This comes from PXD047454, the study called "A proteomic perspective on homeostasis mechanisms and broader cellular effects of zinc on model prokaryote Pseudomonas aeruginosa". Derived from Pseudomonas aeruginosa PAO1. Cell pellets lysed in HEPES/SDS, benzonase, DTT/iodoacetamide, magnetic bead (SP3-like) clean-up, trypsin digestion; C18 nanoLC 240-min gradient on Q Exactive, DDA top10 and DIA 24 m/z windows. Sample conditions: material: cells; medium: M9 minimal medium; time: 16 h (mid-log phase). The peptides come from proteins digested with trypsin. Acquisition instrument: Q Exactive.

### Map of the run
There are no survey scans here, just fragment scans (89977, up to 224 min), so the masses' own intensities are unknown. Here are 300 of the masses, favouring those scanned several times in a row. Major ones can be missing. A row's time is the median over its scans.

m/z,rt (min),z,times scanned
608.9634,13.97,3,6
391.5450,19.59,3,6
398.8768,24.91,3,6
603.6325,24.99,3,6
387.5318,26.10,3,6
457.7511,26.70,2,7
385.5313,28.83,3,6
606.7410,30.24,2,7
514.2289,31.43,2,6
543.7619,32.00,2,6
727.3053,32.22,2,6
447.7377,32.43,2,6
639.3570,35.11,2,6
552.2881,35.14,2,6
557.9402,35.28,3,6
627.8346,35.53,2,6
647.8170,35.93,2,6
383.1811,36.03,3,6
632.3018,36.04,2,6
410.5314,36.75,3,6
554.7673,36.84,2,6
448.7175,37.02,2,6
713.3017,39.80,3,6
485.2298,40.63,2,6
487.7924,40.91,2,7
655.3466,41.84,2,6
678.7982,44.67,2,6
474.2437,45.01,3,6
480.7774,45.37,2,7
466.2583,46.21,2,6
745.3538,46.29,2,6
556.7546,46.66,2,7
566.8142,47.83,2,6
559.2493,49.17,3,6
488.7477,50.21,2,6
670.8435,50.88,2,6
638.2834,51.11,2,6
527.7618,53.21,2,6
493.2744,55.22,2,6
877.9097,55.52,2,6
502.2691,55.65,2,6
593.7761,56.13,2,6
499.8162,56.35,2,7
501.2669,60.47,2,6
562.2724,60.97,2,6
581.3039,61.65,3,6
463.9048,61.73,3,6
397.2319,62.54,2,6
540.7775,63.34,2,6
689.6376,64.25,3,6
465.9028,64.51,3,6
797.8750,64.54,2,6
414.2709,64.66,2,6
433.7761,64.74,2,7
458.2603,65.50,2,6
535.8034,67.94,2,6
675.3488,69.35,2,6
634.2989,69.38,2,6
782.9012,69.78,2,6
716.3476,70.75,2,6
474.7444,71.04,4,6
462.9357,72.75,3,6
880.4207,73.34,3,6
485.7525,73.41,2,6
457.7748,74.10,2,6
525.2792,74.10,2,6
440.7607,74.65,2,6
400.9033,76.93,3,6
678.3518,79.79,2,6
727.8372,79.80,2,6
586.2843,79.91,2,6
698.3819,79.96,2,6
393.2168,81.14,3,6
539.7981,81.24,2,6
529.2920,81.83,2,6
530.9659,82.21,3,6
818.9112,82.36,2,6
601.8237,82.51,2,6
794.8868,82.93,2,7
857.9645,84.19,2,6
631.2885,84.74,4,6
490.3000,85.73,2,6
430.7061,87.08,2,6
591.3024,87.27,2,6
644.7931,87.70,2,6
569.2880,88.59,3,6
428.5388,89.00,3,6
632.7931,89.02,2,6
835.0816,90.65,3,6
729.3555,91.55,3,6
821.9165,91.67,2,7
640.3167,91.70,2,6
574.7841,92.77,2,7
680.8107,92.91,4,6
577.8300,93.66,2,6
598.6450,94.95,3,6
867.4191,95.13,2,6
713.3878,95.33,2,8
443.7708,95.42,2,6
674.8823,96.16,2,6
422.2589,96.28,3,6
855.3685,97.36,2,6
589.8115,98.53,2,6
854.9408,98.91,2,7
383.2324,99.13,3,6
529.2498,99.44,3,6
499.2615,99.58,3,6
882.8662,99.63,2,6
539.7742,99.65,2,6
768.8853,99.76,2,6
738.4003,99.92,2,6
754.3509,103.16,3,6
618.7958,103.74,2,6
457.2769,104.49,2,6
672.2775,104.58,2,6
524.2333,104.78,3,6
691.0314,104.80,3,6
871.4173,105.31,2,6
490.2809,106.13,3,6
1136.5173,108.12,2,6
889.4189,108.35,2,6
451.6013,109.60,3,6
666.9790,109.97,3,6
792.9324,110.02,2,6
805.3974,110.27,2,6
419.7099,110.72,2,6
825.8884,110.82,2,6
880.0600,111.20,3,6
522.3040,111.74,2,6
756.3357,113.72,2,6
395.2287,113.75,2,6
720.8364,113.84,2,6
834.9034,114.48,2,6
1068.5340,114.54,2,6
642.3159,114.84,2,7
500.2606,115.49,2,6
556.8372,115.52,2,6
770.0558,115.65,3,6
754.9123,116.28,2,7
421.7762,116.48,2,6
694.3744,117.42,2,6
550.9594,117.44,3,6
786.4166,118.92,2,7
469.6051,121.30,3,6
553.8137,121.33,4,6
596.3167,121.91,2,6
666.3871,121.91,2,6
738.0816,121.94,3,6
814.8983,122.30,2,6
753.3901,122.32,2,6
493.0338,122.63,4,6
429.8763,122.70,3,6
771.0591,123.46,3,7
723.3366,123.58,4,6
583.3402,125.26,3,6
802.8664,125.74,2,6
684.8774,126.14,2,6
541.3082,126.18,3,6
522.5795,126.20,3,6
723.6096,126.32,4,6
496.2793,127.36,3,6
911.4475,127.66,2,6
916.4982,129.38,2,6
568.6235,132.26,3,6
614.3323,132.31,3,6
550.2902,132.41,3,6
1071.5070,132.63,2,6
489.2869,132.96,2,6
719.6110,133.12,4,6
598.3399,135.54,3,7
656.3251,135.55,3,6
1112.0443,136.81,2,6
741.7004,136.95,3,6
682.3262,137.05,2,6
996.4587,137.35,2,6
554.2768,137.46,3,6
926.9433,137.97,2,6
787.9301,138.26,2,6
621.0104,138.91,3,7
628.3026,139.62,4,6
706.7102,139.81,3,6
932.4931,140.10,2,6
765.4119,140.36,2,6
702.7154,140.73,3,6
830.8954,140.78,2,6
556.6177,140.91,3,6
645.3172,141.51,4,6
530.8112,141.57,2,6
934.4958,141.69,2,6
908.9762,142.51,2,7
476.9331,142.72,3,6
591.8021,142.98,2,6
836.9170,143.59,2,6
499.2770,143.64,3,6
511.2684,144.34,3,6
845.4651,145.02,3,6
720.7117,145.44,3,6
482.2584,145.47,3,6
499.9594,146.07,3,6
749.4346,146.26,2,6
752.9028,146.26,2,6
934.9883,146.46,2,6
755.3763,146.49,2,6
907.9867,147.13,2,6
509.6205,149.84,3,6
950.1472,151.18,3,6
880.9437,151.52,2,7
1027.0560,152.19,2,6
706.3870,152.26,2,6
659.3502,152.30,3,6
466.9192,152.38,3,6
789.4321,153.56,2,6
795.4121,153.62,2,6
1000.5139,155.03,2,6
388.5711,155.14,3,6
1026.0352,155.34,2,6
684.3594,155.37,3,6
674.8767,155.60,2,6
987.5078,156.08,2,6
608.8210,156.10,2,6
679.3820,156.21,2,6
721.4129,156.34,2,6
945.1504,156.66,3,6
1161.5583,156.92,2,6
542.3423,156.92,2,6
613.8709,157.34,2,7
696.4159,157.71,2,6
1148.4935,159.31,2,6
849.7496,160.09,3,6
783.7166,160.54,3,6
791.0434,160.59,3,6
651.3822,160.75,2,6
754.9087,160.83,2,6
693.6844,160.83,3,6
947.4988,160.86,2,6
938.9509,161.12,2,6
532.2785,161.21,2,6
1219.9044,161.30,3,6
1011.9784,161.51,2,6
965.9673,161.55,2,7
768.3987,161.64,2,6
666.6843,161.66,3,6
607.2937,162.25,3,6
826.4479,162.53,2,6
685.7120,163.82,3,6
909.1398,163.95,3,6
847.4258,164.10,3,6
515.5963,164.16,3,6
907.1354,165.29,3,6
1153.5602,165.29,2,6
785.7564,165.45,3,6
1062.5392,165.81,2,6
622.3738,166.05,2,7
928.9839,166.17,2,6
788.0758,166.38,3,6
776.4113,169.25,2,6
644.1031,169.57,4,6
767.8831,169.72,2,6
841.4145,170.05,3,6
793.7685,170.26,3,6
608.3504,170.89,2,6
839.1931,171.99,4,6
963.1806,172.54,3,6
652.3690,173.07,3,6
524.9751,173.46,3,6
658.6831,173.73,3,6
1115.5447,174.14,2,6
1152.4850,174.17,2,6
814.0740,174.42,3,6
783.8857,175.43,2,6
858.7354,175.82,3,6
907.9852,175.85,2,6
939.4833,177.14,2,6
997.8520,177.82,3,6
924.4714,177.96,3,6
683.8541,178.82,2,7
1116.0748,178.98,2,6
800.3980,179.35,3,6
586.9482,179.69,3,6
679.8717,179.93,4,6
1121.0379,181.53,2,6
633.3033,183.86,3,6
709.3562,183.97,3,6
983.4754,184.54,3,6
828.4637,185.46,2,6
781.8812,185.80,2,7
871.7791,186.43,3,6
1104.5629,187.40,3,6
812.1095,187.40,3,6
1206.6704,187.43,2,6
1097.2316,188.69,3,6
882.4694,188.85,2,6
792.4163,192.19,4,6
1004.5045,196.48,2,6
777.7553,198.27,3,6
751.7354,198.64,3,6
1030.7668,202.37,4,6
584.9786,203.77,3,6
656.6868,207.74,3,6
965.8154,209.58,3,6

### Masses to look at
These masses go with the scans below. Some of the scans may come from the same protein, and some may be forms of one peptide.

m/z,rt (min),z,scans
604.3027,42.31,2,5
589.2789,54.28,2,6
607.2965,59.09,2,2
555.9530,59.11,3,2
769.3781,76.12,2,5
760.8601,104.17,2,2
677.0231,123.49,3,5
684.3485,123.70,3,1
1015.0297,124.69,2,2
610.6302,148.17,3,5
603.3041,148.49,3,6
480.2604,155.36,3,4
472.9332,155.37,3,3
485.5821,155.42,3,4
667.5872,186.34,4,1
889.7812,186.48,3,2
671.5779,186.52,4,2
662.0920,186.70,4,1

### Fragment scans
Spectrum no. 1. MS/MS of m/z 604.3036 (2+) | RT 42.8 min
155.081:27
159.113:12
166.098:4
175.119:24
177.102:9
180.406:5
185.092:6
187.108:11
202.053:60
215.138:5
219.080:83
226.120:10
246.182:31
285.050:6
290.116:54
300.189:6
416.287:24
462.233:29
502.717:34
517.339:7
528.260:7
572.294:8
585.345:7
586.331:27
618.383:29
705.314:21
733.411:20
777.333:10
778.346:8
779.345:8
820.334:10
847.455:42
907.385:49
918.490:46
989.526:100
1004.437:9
ID: AM(ox)AANDTTGLVK (prob. 99%)
Source protein: Dihydrolipoyl dehydrogenase (lpdG, Q9I3D1)
Explained peaks:
155.081	b2-CH4SO
219.080	b2
226.120	b3-CH4SO
246.182	y2
290.116	b3
416.287	y4
517.339	y5
618.383	y6
733.411	y7
847.455	y8
918.490	y9
989.526	y10

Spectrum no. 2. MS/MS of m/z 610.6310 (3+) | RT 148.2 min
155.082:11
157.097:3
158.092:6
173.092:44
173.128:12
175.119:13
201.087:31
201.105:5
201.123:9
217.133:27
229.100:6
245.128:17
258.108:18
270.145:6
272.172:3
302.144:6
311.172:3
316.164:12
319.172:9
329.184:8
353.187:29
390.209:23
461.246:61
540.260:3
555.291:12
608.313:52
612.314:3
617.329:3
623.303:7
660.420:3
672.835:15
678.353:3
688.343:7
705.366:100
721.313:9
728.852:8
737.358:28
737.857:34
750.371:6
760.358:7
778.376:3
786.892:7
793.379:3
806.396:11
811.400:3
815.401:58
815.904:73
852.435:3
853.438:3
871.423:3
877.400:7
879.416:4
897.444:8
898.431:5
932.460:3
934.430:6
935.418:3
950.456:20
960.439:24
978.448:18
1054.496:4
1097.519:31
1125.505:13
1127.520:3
ID: AEGVEVNVGTFPFAASGR + a sodium ion in place of a proton (+21.982 Da) (site open) (prob. 90%)
Source protein: Dihydrolipoyl dehydrogenase (lpdG, Q9I3D1)
Explained peaks:
157.097	int(GV)
158.092	y1-NH3
173.092	a2
175.119	y1
201.087	b2
217.133	int(FP-CO)
245.128	int(FP)
258.108	b3
302.144	y3-NH3
316.164	int(PFA)
319.172	y3
353.187	y7^2
390.209	y4
461.246	y5
555.291	y11^2
608.313	y6
612.314	y12^2
688.343	y7-NH3
705.366	y7
721.313	b7
737.358	y14^2
737.857	y14^2 M+1
778.376	y15-NH3^2
786.892	y15^2
806.396	y16-H2O^2
815.401	y16^2
815.904	y16^2 M+1
852.435	y8
853.438	y8 M+1
877.400	b9
950.456	a10
960.439	b10-H2O
978.448	b10

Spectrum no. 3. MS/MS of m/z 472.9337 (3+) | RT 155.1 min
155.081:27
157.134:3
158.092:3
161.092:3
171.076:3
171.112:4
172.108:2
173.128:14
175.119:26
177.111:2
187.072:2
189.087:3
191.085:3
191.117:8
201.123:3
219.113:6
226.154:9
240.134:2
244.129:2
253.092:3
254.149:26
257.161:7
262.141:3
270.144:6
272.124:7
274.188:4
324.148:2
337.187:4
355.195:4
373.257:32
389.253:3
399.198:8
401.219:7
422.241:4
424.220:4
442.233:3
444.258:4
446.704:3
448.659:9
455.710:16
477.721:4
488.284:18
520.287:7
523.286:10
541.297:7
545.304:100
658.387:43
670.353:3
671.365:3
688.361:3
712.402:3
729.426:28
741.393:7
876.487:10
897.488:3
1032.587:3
ID: TSVPGVFAIGDVVR (prob. 99%)
Source protein: Dihydrolipoyl dehydrogenase (lpdG, Q9I3D1)
Explained peaks:
155.081	int(PG)
158.092	y1-NH3
161.092	a2
171.076	b2-H2O
171.112	int(IG)
175.119	y1
189.087	b2
191.117	int(FA-CO)
219.113	int(FA)
254.149	int(VPG)
257.161	y2-NH3
270.144	b3-H2O
272.124	int(GDV)
274.188	y2
373.257	y3
401.219	int(PGVF)
424.220	b5-H2O
442.233	b5
488.284	y4
523.286	b6-H2O
541.297	b6
545.304	y5
658.387	y6
670.353	b7-H2O
688.361	b7
712.402	y7-NH3
729.426	y7
741.393	b8-H2O
876.487	y8
1032.587	y10

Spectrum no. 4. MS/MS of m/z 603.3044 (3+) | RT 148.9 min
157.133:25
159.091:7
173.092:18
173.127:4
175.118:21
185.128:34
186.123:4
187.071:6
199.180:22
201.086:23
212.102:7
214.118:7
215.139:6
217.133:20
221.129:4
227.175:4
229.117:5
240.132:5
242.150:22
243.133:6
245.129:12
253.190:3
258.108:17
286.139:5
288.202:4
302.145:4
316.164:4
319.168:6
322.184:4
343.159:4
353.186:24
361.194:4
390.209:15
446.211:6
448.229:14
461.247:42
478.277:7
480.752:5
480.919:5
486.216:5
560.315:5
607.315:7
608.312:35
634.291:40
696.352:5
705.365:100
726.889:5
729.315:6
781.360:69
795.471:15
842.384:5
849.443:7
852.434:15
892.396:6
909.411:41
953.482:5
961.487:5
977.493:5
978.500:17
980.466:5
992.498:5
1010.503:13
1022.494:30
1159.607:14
Relative to scan 2, the neutral mass is about 21.98 Da lighter. Recurring here: that scan's y1, y3, y4, y5, y6, y7, y7^2 and y8.
ID: AEGVEVNVGTFPFAASGR (prob. 99%)
Source protein: Dihydrolipoyl dehydrogenase (lpdG, Q9I3D1)
Explained peaks:
173.092	a2
175.118	y1
186.123	int(VN-CO)
187.071	int(EG)
201.086	b2
214.118	int(VN)
217.133	int(FP-CO)
229.117	int(VE)
245.129	int(FP)
258.108	b3
286.139	int(EGV)
302.145	y3-NH3
316.164	int(PFA)
319.168	y3
343.159	int(EVN)
353.186	y7^2
390.209	y4
461.247	y5
486.216	b5
608.312	y6
705.365	y7
852.434	y8
953.482	y9
992.498	y10-H2O
1010.503	y10

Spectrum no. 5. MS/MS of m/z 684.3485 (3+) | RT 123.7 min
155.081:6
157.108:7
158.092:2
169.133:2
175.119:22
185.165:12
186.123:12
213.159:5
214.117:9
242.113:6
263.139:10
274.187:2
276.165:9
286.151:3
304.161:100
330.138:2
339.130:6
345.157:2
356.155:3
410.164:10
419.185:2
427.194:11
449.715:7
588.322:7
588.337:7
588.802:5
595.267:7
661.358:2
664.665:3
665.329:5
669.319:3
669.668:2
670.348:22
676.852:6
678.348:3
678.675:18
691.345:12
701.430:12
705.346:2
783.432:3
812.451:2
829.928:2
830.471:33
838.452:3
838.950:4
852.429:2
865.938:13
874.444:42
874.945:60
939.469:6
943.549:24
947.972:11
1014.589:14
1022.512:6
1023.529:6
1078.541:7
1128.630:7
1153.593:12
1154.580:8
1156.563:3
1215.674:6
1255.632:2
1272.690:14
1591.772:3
ID: RPVTTDLLAADSGVTLDER + a sodium ion in place of a proton (+21.982 Da) (site open) (prob. 40%)
Source protein: Dihydrolipoyl dehydrogenase (lpdG, Q9I3D1), if the peptide is right
Explained peaks:
157.108	y1-H2O
158.092	y1-NH3
175.119	y1
286.151	y2-H2O
304.161	y2
449.715	y8^2
670.348	b6
678.348	parent-H2O^3
678.675	parent-NH3^3
691.345	y13^2
783.432	b7
865.938	b17-NH3^2
874.444	b17^2
874.945	b17^2 M+1
939.469	y18-NH3^2
947.972	y18^2

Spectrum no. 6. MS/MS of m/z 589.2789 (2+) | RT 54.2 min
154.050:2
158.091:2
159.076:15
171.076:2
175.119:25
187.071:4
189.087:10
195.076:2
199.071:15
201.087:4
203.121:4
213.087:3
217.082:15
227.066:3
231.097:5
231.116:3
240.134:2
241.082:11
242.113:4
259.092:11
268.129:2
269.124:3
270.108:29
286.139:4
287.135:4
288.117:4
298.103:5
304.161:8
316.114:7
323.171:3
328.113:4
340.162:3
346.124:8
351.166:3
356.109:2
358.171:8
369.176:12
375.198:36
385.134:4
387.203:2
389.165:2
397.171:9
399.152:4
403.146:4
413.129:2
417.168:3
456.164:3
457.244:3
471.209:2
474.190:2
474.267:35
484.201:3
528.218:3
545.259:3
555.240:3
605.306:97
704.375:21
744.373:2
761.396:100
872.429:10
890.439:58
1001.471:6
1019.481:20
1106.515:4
ID: ASEEGVMVAER (prob. 99%)
Source protein: Dihydrolipoyl dehydrogenase (lpdG, Q9I3D1)
Explained peaks:
158.091	y1-NH3
159.076	b2
175.119	y1
187.071	int(EG)
189.087	int(SE-CO)
199.071	int(SE-H2O)
201.087	int(AE)
203.121	int(VM-CO)
217.082	int(SE)
231.097	int(EE-CO)
231.116	int(VM)
241.082	int(EE-H2O)
259.092	int(EE)
268.129	int(EGV-H2O)
270.108	b3-H2O
286.139	int(EGV)
287.135	y2-NH3
288.117	b3
298.103	int(EEG-H2O)
304.161	y2
316.114	int(EEG)
328.113	int(SEE-H2O)
346.124	int(SEE)
358.171	y3-NH3
375.198	y3
387.203	int(GVMV)
399.152	b4-H2O
403.146	int(SEEG)
457.244	y4-NH3
474.267	y4
555.240	b6-H2O
605.306	y5
704.375	y6
744.373	y7-NH3
761.396	y7
872.429	y8-H2O
890.439	y8
1001.471	y9-H2O
1019.481	y9
1106.515	y10

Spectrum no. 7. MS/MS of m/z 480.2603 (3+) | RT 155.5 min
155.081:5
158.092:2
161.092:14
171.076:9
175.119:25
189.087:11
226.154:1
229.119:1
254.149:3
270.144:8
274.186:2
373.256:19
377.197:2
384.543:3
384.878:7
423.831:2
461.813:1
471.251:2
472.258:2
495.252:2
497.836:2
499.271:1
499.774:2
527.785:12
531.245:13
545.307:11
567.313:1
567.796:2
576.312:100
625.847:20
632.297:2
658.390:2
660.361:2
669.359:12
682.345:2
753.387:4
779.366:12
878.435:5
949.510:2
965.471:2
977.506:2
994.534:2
ID: unassigned

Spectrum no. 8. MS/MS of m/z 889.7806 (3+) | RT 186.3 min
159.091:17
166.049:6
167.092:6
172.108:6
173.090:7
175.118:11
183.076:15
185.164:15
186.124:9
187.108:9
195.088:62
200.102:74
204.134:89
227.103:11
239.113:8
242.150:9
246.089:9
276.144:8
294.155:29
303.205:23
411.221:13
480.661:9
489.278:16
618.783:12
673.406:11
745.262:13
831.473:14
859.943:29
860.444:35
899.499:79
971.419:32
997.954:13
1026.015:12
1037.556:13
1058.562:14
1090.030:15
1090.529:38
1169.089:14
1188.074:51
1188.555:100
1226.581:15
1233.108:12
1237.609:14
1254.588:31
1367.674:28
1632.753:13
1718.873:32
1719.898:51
ID: AQMNYDLIPSVIYTHPEIAWVGK with a sodium ion in place of a proton (+21.982 Da); the site is not settled (prob. 90%)
Source protein: Dihydrolipoyl dehydrogenase (lpdG, Q9I3D1)
Explained peaks:
159.091	imm W
172.108	a2
183.076	b2-NH3
186.124	y2-H2O
187.108	y2-NH3
200.102	b2
204.134	y2
227.103	int(PE)
239.113	int(TH)
246.089	int(MN)
303.205	y3
411.221	int(PEIA)
489.278	y4
673.406	y6
745.262	b6
899.499	y8
971.419	b8
997.954	b17^2
1090.030	b19^2
1090.529	b19^2 M+1
1169.089	y20^2
1226.581	a11
1254.588	b11
1367.674	b12

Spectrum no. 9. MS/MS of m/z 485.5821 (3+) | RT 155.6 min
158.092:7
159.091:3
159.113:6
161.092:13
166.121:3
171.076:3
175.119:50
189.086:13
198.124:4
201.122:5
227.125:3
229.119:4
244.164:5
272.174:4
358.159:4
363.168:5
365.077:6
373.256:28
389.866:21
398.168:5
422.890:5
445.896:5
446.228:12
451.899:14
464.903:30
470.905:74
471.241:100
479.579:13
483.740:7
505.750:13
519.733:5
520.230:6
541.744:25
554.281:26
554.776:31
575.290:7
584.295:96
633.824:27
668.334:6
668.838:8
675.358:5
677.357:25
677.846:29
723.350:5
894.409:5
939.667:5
ID: TSVPGVFAIGDVVR and a calcium ion in place of two protons (+37.947 Da), position not fixed by the fragments (prob. 40%)
Source protein: Dihydrolipoyl dehydrogenase (lpdG, Q9I3D1), if the peptide is right
Explained peaks:
158.092	y1-NH3
161.092	a2
171.076	b2-H2O
175.119	y1
189.086	b2
373.256	y3
389.866	y11^3
422.890	y12^3
451.899	y13^3
479.579	parent-H2O^3
575.290	y11-H2O^2
584.295	y11^2
633.824	y12^2
668.334	y13-H2O^2
668.838	y13-NH3^2

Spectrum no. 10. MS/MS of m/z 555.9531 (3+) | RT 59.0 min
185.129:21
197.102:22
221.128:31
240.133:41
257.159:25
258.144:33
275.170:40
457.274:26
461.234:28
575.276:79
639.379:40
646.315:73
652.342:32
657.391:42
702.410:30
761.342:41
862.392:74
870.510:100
ID: KQVTVTFTDANGEQK (prob. 99%)
Source protein: Dihydrolipoyl dehydrogenase (lpdG, Q9I3D1)
Explained peaks:
240.133	b2-NH3
257.159	b2
258.144	y2-NH3
275.170	y2
457.274	b4
461.234	y4
575.276	y5
639.379	b6-H2O
646.315	y6
657.391	b6
761.342	y7
862.392	y8

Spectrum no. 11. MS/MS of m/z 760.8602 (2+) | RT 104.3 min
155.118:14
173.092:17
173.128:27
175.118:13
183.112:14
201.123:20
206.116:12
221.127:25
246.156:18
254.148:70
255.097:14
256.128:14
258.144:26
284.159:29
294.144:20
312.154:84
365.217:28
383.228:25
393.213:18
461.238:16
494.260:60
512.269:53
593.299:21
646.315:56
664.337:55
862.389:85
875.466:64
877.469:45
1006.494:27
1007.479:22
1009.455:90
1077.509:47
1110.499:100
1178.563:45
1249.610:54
Against scan 10, this peptide measures about 145.13 Da lighter. Recurring here: scan 10's y4, y6 and y8. Shifted by that mass: scan 10's b6 to 512.269 (b5 here).
ID: (pyro)-QVTVTFTDANGEQK (prob. 90%)
Source protein: Dihydrolipoyl dehydrogenase (lpdG, Q9I3D1)
Explained peaks:
173.128	int(VT-CO)
183.112	a2
201.123	int(VT)
258.144	y2-NH3
284.159	a3
294.144	b3-H2O
312.154	b3
393.213	b4-H2O
461.238	y4
494.260	b5-H2O
512.269	b5
646.315	y6
862.389	y8
1009.455	y9
1110.499	y10

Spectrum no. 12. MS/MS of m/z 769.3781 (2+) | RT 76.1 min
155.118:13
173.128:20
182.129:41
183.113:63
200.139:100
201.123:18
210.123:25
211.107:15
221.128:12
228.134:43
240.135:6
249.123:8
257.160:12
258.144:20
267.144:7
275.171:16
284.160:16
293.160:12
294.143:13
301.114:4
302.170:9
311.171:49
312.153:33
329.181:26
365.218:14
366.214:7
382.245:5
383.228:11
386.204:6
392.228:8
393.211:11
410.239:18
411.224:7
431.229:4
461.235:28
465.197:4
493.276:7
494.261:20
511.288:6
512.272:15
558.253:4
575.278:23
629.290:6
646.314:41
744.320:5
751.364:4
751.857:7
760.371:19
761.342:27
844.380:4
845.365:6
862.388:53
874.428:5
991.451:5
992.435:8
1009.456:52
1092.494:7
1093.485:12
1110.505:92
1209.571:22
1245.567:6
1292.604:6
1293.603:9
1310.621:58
Against scan 11, the neutral mass is about 17.04 Da heavier. Shared peaks include that scan's y4, y6, y8, y9 and y10. Moved by the same mass: that scan's b3 to 329.181.
ID: QVTVTFTDANGEQK (prob. 99%)
Source protein: Dihydrolipoyl dehydrogenase (lpdG, Q9I3D1)
Explained peaks:
173.128	int(VT-CO)
183.113	int(VT-H2O)
200.139	a2
201.123	int(VT)
210.123	b2-H2O
211.107	b2-NH3
221.128	int(TF-CO)
228.134	b2
249.123	int(TF)
257.160	y2-H2O
258.144	y2-NH3
275.171	y2
284.160	int(TVT-H2O)
301.114	int(DAN)
302.170	int(TVT)
311.171	b3-H2O
312.153	b3-NH3
329.181	b3
386.204	y3-H2O
410.239	b4-H2O
411.224	b4-NH3
461.235	y4
465.197	int(TFTD)
511.288	b5-H2O
512.272	b5-NH3
558.253	y5-NH3
575.278	y5
629.290	y6-NH3
646.314	y6
744.320	y7-NH3
760.371	parent-H2O^2
761.342	y7
844.380	y8-H2O
845.365	y8-NH3
862.388	y8
874.428	b8-H2O
991.451	y9-H2O
992.435	y9-NH3
1009.456	y9
1092.494	y10-H2O
1093.485	y10-NH3
1110.505	y10
1209.571	y11
1245.567	b12-H2O
1292.604	y12-H2O
1293.603	y12-NH3
1310.621	y12

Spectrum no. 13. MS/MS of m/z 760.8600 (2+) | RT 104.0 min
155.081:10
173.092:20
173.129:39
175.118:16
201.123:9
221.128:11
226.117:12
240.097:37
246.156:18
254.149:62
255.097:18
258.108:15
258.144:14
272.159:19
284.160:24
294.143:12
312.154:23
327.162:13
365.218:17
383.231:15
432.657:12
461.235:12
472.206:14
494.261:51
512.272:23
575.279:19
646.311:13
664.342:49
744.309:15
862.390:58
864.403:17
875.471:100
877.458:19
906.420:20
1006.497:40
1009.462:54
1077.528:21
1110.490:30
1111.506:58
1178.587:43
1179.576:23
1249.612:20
Same precursor as scan 11 and at about the same time. Recurring here: that scan's b3, b5, y4, y6, y8 and y9.
ID: (pyro)-QVTVTFTDANGEQK (prob. 90%)
Source protein: Dihydrolipoyl dehydrogenase (lpdG, Q9I3D1)
Explained peaks:
258.144	y2-NH3
284.160	a3
294.143	b3-H2O
312.154	b3
461.235	y4
494.261	b5-H2O
512.272	b5
575.279	y5
646.311	y6
744.309	y7-NH3
862.390	y8
1009.462	y9

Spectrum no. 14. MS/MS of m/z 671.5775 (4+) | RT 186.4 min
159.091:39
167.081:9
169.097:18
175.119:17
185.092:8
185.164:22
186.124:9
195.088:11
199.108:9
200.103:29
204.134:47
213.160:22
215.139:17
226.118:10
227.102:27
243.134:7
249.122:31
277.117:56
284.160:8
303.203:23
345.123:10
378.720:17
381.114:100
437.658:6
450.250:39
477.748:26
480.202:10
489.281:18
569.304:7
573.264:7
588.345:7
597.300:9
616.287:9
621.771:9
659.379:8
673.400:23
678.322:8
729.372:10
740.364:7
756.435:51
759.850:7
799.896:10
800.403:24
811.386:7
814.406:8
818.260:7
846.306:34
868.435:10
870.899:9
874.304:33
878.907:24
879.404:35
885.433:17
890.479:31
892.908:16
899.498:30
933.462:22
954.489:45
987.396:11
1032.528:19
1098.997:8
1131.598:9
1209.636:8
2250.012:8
ID: AQMNYDLIPSVIYTHPEIAWVGK, carrying a calcium ion in place of two protons (+37.947 Da) at an undetermined site (prob. 40%)
Source protein: Dihydrolipoyl dehydrogenase (lpdG, Q9I3D1), if the peptide is right
Explained peaks:
159.091	imm W
186.124	y2-H2O
200.103	b2
204.134	y2
284.160	int(PSV)
303.203	y3
450.250	y8^2
489.281	y4
569.304	y10^2
597.300	int(PEIAW)
673.400	y6
846.306	a7
874.304	b7
892.908	b15^2
899.498	y8
987.396	b8

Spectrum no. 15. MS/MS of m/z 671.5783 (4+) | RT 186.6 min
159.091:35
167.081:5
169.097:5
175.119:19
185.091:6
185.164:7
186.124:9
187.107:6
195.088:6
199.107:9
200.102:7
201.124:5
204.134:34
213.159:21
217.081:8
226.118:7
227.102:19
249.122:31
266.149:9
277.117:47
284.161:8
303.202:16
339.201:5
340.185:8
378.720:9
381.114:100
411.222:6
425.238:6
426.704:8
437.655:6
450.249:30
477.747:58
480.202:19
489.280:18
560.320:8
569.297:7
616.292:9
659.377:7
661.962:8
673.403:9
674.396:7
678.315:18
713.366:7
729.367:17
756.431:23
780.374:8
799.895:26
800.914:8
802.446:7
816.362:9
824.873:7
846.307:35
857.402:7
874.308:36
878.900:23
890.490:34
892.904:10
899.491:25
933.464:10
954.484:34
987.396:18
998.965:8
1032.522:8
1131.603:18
Relative to scan 8, the neutral mass is about 15.96 Da heavier. The peaks in common include scan 8's b2, y2, y3, y4, y6 and y8. Moved by the same mass: that scan's b8 to 987.396.
ID: AQMNYDLIPSVIYTHPEIAWVGK with a calcium ion in place of two protons (+37.947 Da); the site is not settled (prob. 90%)
Source protein: Dihydrolipoyl dehydrogenase (lpdG, Q9I3D1)
Explained peaks:
159.091	imm W
186.124	y2-H2O
187.107	y2-NH3
200.102	b2
204.134	y2
266.149	int(PSV-H2O)
284.161	int(PSV)
303.202	y3
340.185	int(PEI)
411.222	int(PEIA)
450.249	y8^2
489.280	y4
560.320	y5
673.403	y6
802.446	y7
846.307	a7
874.308	b7
892.904	b15^2
899.491	y8
987.396	b8

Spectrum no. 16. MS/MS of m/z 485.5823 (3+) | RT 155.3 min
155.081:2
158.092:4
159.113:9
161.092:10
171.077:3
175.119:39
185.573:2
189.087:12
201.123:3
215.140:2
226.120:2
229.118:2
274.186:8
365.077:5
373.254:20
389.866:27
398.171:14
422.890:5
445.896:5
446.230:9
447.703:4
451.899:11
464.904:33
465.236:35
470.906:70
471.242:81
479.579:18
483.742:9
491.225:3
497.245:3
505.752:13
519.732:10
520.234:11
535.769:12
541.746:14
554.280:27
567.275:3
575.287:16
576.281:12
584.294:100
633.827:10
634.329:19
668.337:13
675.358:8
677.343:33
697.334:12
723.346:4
Relative to scan 3, this peptide measures about 37.95 Da heavier. Shared peaks include that scan's b2, y1, y2 and y3.
ID: TSVPGVFAIGDVVR with a calcium ion in place of two protons (+37.947 Da) (unlocalised) (prob. 90%)
Source protein: Dihydrolipoyl dehydrogenase (lpdG, Q9I3D1)
Explained peaks:
158.092	y1-NH3
161.092	a2
171.077	b2-H2O
175.119	y1
189.087	b2
274.186	y2
373.254	y3
389.866	y11^3
422.890	y12^3
451.899	y13^3
479.579	parent-H2O^3
535.769	y10^2
575.287	y11-H2O^2
584.294	y11^2
633.827	y12^2
668.337	y13-H2O^2
677.343	y13^2

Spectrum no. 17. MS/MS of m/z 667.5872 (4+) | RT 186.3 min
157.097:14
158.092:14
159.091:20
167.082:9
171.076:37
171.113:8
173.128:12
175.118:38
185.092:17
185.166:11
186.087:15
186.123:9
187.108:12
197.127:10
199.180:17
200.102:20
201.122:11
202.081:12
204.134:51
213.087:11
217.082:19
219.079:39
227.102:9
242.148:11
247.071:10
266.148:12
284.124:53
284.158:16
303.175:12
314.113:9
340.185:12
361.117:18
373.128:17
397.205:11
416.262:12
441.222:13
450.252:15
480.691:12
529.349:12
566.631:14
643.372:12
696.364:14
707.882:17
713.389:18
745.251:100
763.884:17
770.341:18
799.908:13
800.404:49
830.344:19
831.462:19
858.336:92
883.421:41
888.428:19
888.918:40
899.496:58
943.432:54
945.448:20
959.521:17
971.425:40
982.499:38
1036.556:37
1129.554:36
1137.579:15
ID: AQMNYDLIPSVIYTHPEIAWVGK, carrying a sodium ion in place of a proton (+21.982 Da) at an undetermined site (prob. 40%)
Source protein: Dihydrolipoyl dehydrogenase (lpdG, Q9I3D1), if the peptide is right
Explained peaks:
159.091	imm W
186.123	y2-H2O
187.108	y2-NH3
200.102	b2
204.134	y2
266.148	int(PSV-H2O)
284.158	int(PSV)
314.113	b3-NH3
340.185	int(PEI)
450.252	y8^2
745.251	b6
830.344	a7
858.336	b7
899.496	y8
943.432	a8
971.425	b8
1036.556	y9

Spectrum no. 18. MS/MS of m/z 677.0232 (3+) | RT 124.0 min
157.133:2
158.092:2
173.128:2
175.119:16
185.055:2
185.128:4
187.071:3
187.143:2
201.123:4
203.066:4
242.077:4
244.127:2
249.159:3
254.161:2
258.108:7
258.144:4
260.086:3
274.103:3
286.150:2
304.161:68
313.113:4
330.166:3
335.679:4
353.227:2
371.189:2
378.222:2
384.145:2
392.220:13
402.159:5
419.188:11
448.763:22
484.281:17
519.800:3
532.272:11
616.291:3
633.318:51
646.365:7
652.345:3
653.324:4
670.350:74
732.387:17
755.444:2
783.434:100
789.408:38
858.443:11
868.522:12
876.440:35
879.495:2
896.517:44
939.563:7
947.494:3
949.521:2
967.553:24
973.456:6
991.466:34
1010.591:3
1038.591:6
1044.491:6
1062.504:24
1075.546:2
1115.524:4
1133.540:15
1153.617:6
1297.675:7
ID: RPVTTDLLAADSGVTLDER (prob. 99%)
Source protein: Dihydrolipoyl dehydrogenase (lpdG, Q9I3D1)
Explained peaks:
157.133	int(LA-CO)
158.092	y1-NH3
173.128	int(VT-CO)
175.119	y1
185.055	int(DS-H2O)
185.128	int(LA)
187.071	int(AD)
201.123	int(VT)
203.066	int(DS)
242.077	int(DSG-H2O)
244.127	int(SGV)
254.161	b2
258.108	int(AAD)
258.144	int(GVT)
260.086	int(DSG)
274.103	int(ADS)
286.150	y2-H2O
304.161	y2
330.166	int(TDL)
335.679	b6^2
353.227	b3
371.189	int(LAAD)
392.220	b7^2
402.159	y3-NH3
419.188	y3
448.763	b8^2
484.281	b9^2
519.800	b10^2
532.272	y4
616.291	y5-NH3
633.318	y5
652.345	b6-H2O
653.324	b6-NH3
670.350	b6
732.387	y6
755.444	a7
783.434	b7
789.408	y7
868.522	a8
876.440	y8
879.495	b8-NH3
896.517	b8
939.563	a9
967.553	b9
973.456	y9-H2O
991.466	y9
1010.591	a10
1038.591	b10
1044.491	y10-H2O
1062.504	y10
1115.524	y11-H2O
1133.540	y11
1153.617	b11
1297.675	b13

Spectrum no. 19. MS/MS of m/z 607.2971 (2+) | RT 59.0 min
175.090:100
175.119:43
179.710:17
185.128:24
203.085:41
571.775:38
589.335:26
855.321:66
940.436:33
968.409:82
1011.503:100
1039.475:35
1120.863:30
ID: AMAANDTTGLVK plus a sodium ion in place of a proton (+21.982 Da), site not determined (prob. 40%)
Source protein: Dihydrolipoyl dehydrogenase (lpdG, Q9I3D1), if the peptide is right
Explained peaks:
175.090	a2
203.085	b2
571.775	y11^2
855.321	b9
968.409	b10
1011.503	y10

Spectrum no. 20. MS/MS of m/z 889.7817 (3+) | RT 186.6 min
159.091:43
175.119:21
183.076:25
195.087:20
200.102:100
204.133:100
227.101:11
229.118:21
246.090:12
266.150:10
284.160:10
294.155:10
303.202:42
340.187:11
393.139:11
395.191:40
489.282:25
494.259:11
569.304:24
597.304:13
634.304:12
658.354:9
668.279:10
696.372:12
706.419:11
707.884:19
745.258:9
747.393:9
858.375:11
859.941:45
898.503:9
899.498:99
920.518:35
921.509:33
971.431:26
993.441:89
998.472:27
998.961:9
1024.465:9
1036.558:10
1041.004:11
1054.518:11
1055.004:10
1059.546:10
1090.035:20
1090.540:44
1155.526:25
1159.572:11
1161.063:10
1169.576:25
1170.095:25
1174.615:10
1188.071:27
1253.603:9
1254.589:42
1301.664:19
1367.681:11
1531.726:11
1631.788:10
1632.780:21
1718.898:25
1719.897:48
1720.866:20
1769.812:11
Same precursor as scan 8 and at about the same time. Recurring here: scan 8's b8, b11, b12, b19^2, y2, y3, y4 and y8.
ID: AQMNYDLIPSVIYTHPEIAWVGK + a sodium ion in place of a proton (+21.982 Da) (site open) (prob. 90%)
Source protein: Dihydrolipoyl dehydrogenase (lpdG, Q9I3D1)
Explained peaks:
159.091	imm W
183.076	b2-NH3
200.102	b2
204.133	y2
227.101	int(PE)
246.090	int(MN)
266.150	int(PSV-H2O)
284.160	int(PSV)
303.202	y3
340.187	int(PEI)
489.282	y4
569.304	y10^2
597.304	int(PEIAW)
696.372	int(PEIAWV)
745.258	b6
899.498	y8
971.431	b8
1036.558	y9
1054.518	b18^2
1090.035	b19^2
1090.540	b19^2 M+1
1155.526	b10
1254.589	b11
1367.681	b12
1631.788	b14

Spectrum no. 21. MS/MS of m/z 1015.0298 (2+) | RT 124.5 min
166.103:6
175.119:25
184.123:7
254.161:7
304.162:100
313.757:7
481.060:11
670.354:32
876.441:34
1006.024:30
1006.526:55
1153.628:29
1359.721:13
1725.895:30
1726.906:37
Same neutral mass as scan 18, in a different charge state. Recurring here: scan 18's b2, b6, b11, y1, y2 and y8.
ID: RPVTTDLLAADSGVTLDER (prob. 90%)
Source protein: Dihydrolipoyl dehydrogenase (lpdG, Q9I3D1)
Explained peaks:
175.119	y1
254.161	b2
304.162	y2
670.354	b6
876.441	y8
1006.024	parent-H2O^2
1006.526	parent-NH3^2
1153.628	b11
1359.721	y13
1725.895	b17
1726.906	b17 M+1

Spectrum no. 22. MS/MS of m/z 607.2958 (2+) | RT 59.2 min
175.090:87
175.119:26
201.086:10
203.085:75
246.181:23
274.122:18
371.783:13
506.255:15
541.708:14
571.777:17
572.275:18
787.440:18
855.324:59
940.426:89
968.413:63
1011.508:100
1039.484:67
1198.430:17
ID: AMAANDTTGLVK and a sodium ion in place of a proton (+21.982 Da), position not fixed by the fragments (prob. 40%)
Source protein: Dihydrolipoyl dehydrogenase (lpdG, Q9I3D1), if the peptide is right
Explained peaks:
175.090	a2
203.085	b2
246.181	y2
274.122	b3
506.255	y10^2
571.777	y11^2
572.275	y11^2 M+1
855.324	b9
968.413	b10
1011.508	y10

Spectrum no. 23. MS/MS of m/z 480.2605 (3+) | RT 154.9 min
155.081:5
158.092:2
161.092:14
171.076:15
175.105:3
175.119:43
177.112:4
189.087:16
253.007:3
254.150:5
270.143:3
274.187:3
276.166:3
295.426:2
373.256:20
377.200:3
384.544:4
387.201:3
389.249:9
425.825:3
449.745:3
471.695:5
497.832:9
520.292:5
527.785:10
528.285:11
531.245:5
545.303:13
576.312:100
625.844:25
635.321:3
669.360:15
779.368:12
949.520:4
Relative to scan 3, this peptide measures about 21.98 Da heavier. The peaks in common include scan 3's b2, y1, y2 and y3.
ID: TSVPGVFAIGDVVR and a sodium ion in place of a proton (+21.982 Da), position not fixed by the fragments (prob. 90%)
Source protein: Dihydrolipoyl dehydrogenase (lpdG, Q9I3D1)
Explained peaks:
155.081	int(PG)
158.092	y1-NH3
161.092	a2
171.076	b2-H2O
175.119	y1
189.087	b2
254.150	int(VPG)
270.143	b3-H2O
274.187	y2
373.256	y3
384.544	y11^3
449.745	y8^2
527.785	y10^2
528.285	y10^2 M+1
576.312	y11^2
625.844	y12^2
669.360	y13^2

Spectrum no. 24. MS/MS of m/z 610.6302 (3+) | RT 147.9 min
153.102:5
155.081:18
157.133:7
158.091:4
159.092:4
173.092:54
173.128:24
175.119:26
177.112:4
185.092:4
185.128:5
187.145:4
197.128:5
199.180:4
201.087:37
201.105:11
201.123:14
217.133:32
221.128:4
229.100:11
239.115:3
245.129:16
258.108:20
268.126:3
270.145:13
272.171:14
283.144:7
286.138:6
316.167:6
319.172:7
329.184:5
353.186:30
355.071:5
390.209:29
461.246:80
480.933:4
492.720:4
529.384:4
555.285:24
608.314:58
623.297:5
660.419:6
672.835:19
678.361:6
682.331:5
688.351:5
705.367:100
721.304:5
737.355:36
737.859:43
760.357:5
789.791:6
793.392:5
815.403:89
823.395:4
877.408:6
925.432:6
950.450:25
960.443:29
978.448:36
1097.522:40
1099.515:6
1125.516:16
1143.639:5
The same neutral mass and time as scan 2, whose y4, y5, y6, y7, y7^2, y11^2, y14^2 and y16^2 are here too. So this is probably the same peptide, though this scan can't settle it alone.
ID: no confident match

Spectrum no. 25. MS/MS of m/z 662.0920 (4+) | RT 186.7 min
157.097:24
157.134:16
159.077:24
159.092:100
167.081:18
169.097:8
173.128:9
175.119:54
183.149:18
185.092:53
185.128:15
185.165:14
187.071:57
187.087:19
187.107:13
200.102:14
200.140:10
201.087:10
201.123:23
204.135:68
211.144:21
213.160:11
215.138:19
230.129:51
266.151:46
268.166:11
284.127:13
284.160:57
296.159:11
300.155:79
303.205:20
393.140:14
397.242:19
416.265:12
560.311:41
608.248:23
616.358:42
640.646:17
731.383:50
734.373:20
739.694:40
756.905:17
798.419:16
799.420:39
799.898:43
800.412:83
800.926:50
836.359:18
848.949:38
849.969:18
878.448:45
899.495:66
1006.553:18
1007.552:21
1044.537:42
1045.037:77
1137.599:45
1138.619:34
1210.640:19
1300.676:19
Against scan 8, the neutral mass is about 21.98 Da lighter. Recurring here: that scan's b2, y2, y3 and y8.
ID: AQMNYDLIPSVIYTHPEIAWVGK (prob. 99%)
Source protein: Dihydrolipoyl dehydrogenase (lpdG, Q9I3D1)
Explained peaks:
159.092	imm W
187.107	y2-NH3
200.102	b2
204.135	y2
266.151	int(PSV-H2O)
284.160	int(PSV)
303.205	y3
393.140	int(NYD)
397.242	int(IPSV)
560.311	y5
608.248	b5
756.905	y13^2
836.359	b7
848.949	y15^2
899.495	y8
1137.599	y10
1300.676	y11

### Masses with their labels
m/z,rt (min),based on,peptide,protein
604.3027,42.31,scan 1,AM(ox)AANDTTGLVK,lpdG
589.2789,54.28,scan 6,ASEEGVMVAER,lpdG
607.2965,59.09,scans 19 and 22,"AMAANDTTGLVK, carrying a sodium ion in place of a proton (+21.982 Da) at an undetermined site (only a guess)","lpdG, if the peptide is right"
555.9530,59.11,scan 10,KQVTVTFTDANGEQK,lpdG
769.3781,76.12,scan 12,QVTVTFTDANGEQK,lpdG
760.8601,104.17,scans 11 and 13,(pyro)-QVTVTFTDANGEQK,lpdG
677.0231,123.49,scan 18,RPVTTDLLAADSGVTLDER,lpdG
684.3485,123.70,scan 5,RPVTTDLLAADSGVTLDER + a sodium ion in place of a proton (+21.982 Da) (site open) (only a guess),"lpdG, if the peptide is right"
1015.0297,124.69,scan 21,RPVTTDLLAADSGVTLDER,lpdG
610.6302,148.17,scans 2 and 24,"AEGVEVNVGTFPFAASGR, carrying a sodium ion in place of a proton (+21.982 Da) at an undetermined site",lpdG
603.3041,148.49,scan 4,AEGVEVNVGTFPFAASGR,lpdG
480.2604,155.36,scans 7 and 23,"TSVPGVFAIGDVVR, carrying a sodium ion in place of a proton (+21.982 Da) at an undetermined site",lpdG
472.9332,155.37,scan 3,TSVPGVFAIGDVVR,lpdG
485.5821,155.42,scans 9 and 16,TSVPGVFAIGDVVR with a calcium ion in place of two protons (+37.947 Da); the site is not settled,lpdG
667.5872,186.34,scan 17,AQMNYDLIPSVIYTHPEIAWVGK with a sodium ion in place of a proton (+21.982 Da); the site is not settled (only a guess),"lpdG, if the peptide is right"
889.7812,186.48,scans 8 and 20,"AQMNYDLIPSVIYTHPEIAWVGK and a sodium ion in place of a proton (+21.982 Da), position not fixed by the fragments",lpdG
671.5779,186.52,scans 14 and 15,"AQMNYDLIPSVIYTHPEIAWVGK and a calcium ion in place of two protons (+37.947 Da), position not fixed by the fragments",lpdG
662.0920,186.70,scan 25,AQMNYDLIPSVIYTHPEIAWVGK,lpdG

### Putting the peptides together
- Scans 1, 2, 3, 4, 6, 8, 10, 11, 12, 13, 15, 16, 18, 20, 21, 23 and 25: 8 peptides of Dihydrolipoyl dehydrogenase (lpdG, Q9I3D1). These scans cover residues 253-267, 280-298, 309-322, 330-340, 346-368 and 375-404 of its 478 residues. Scans 5, 9, 14, 17, 19 and 22 may belong here too.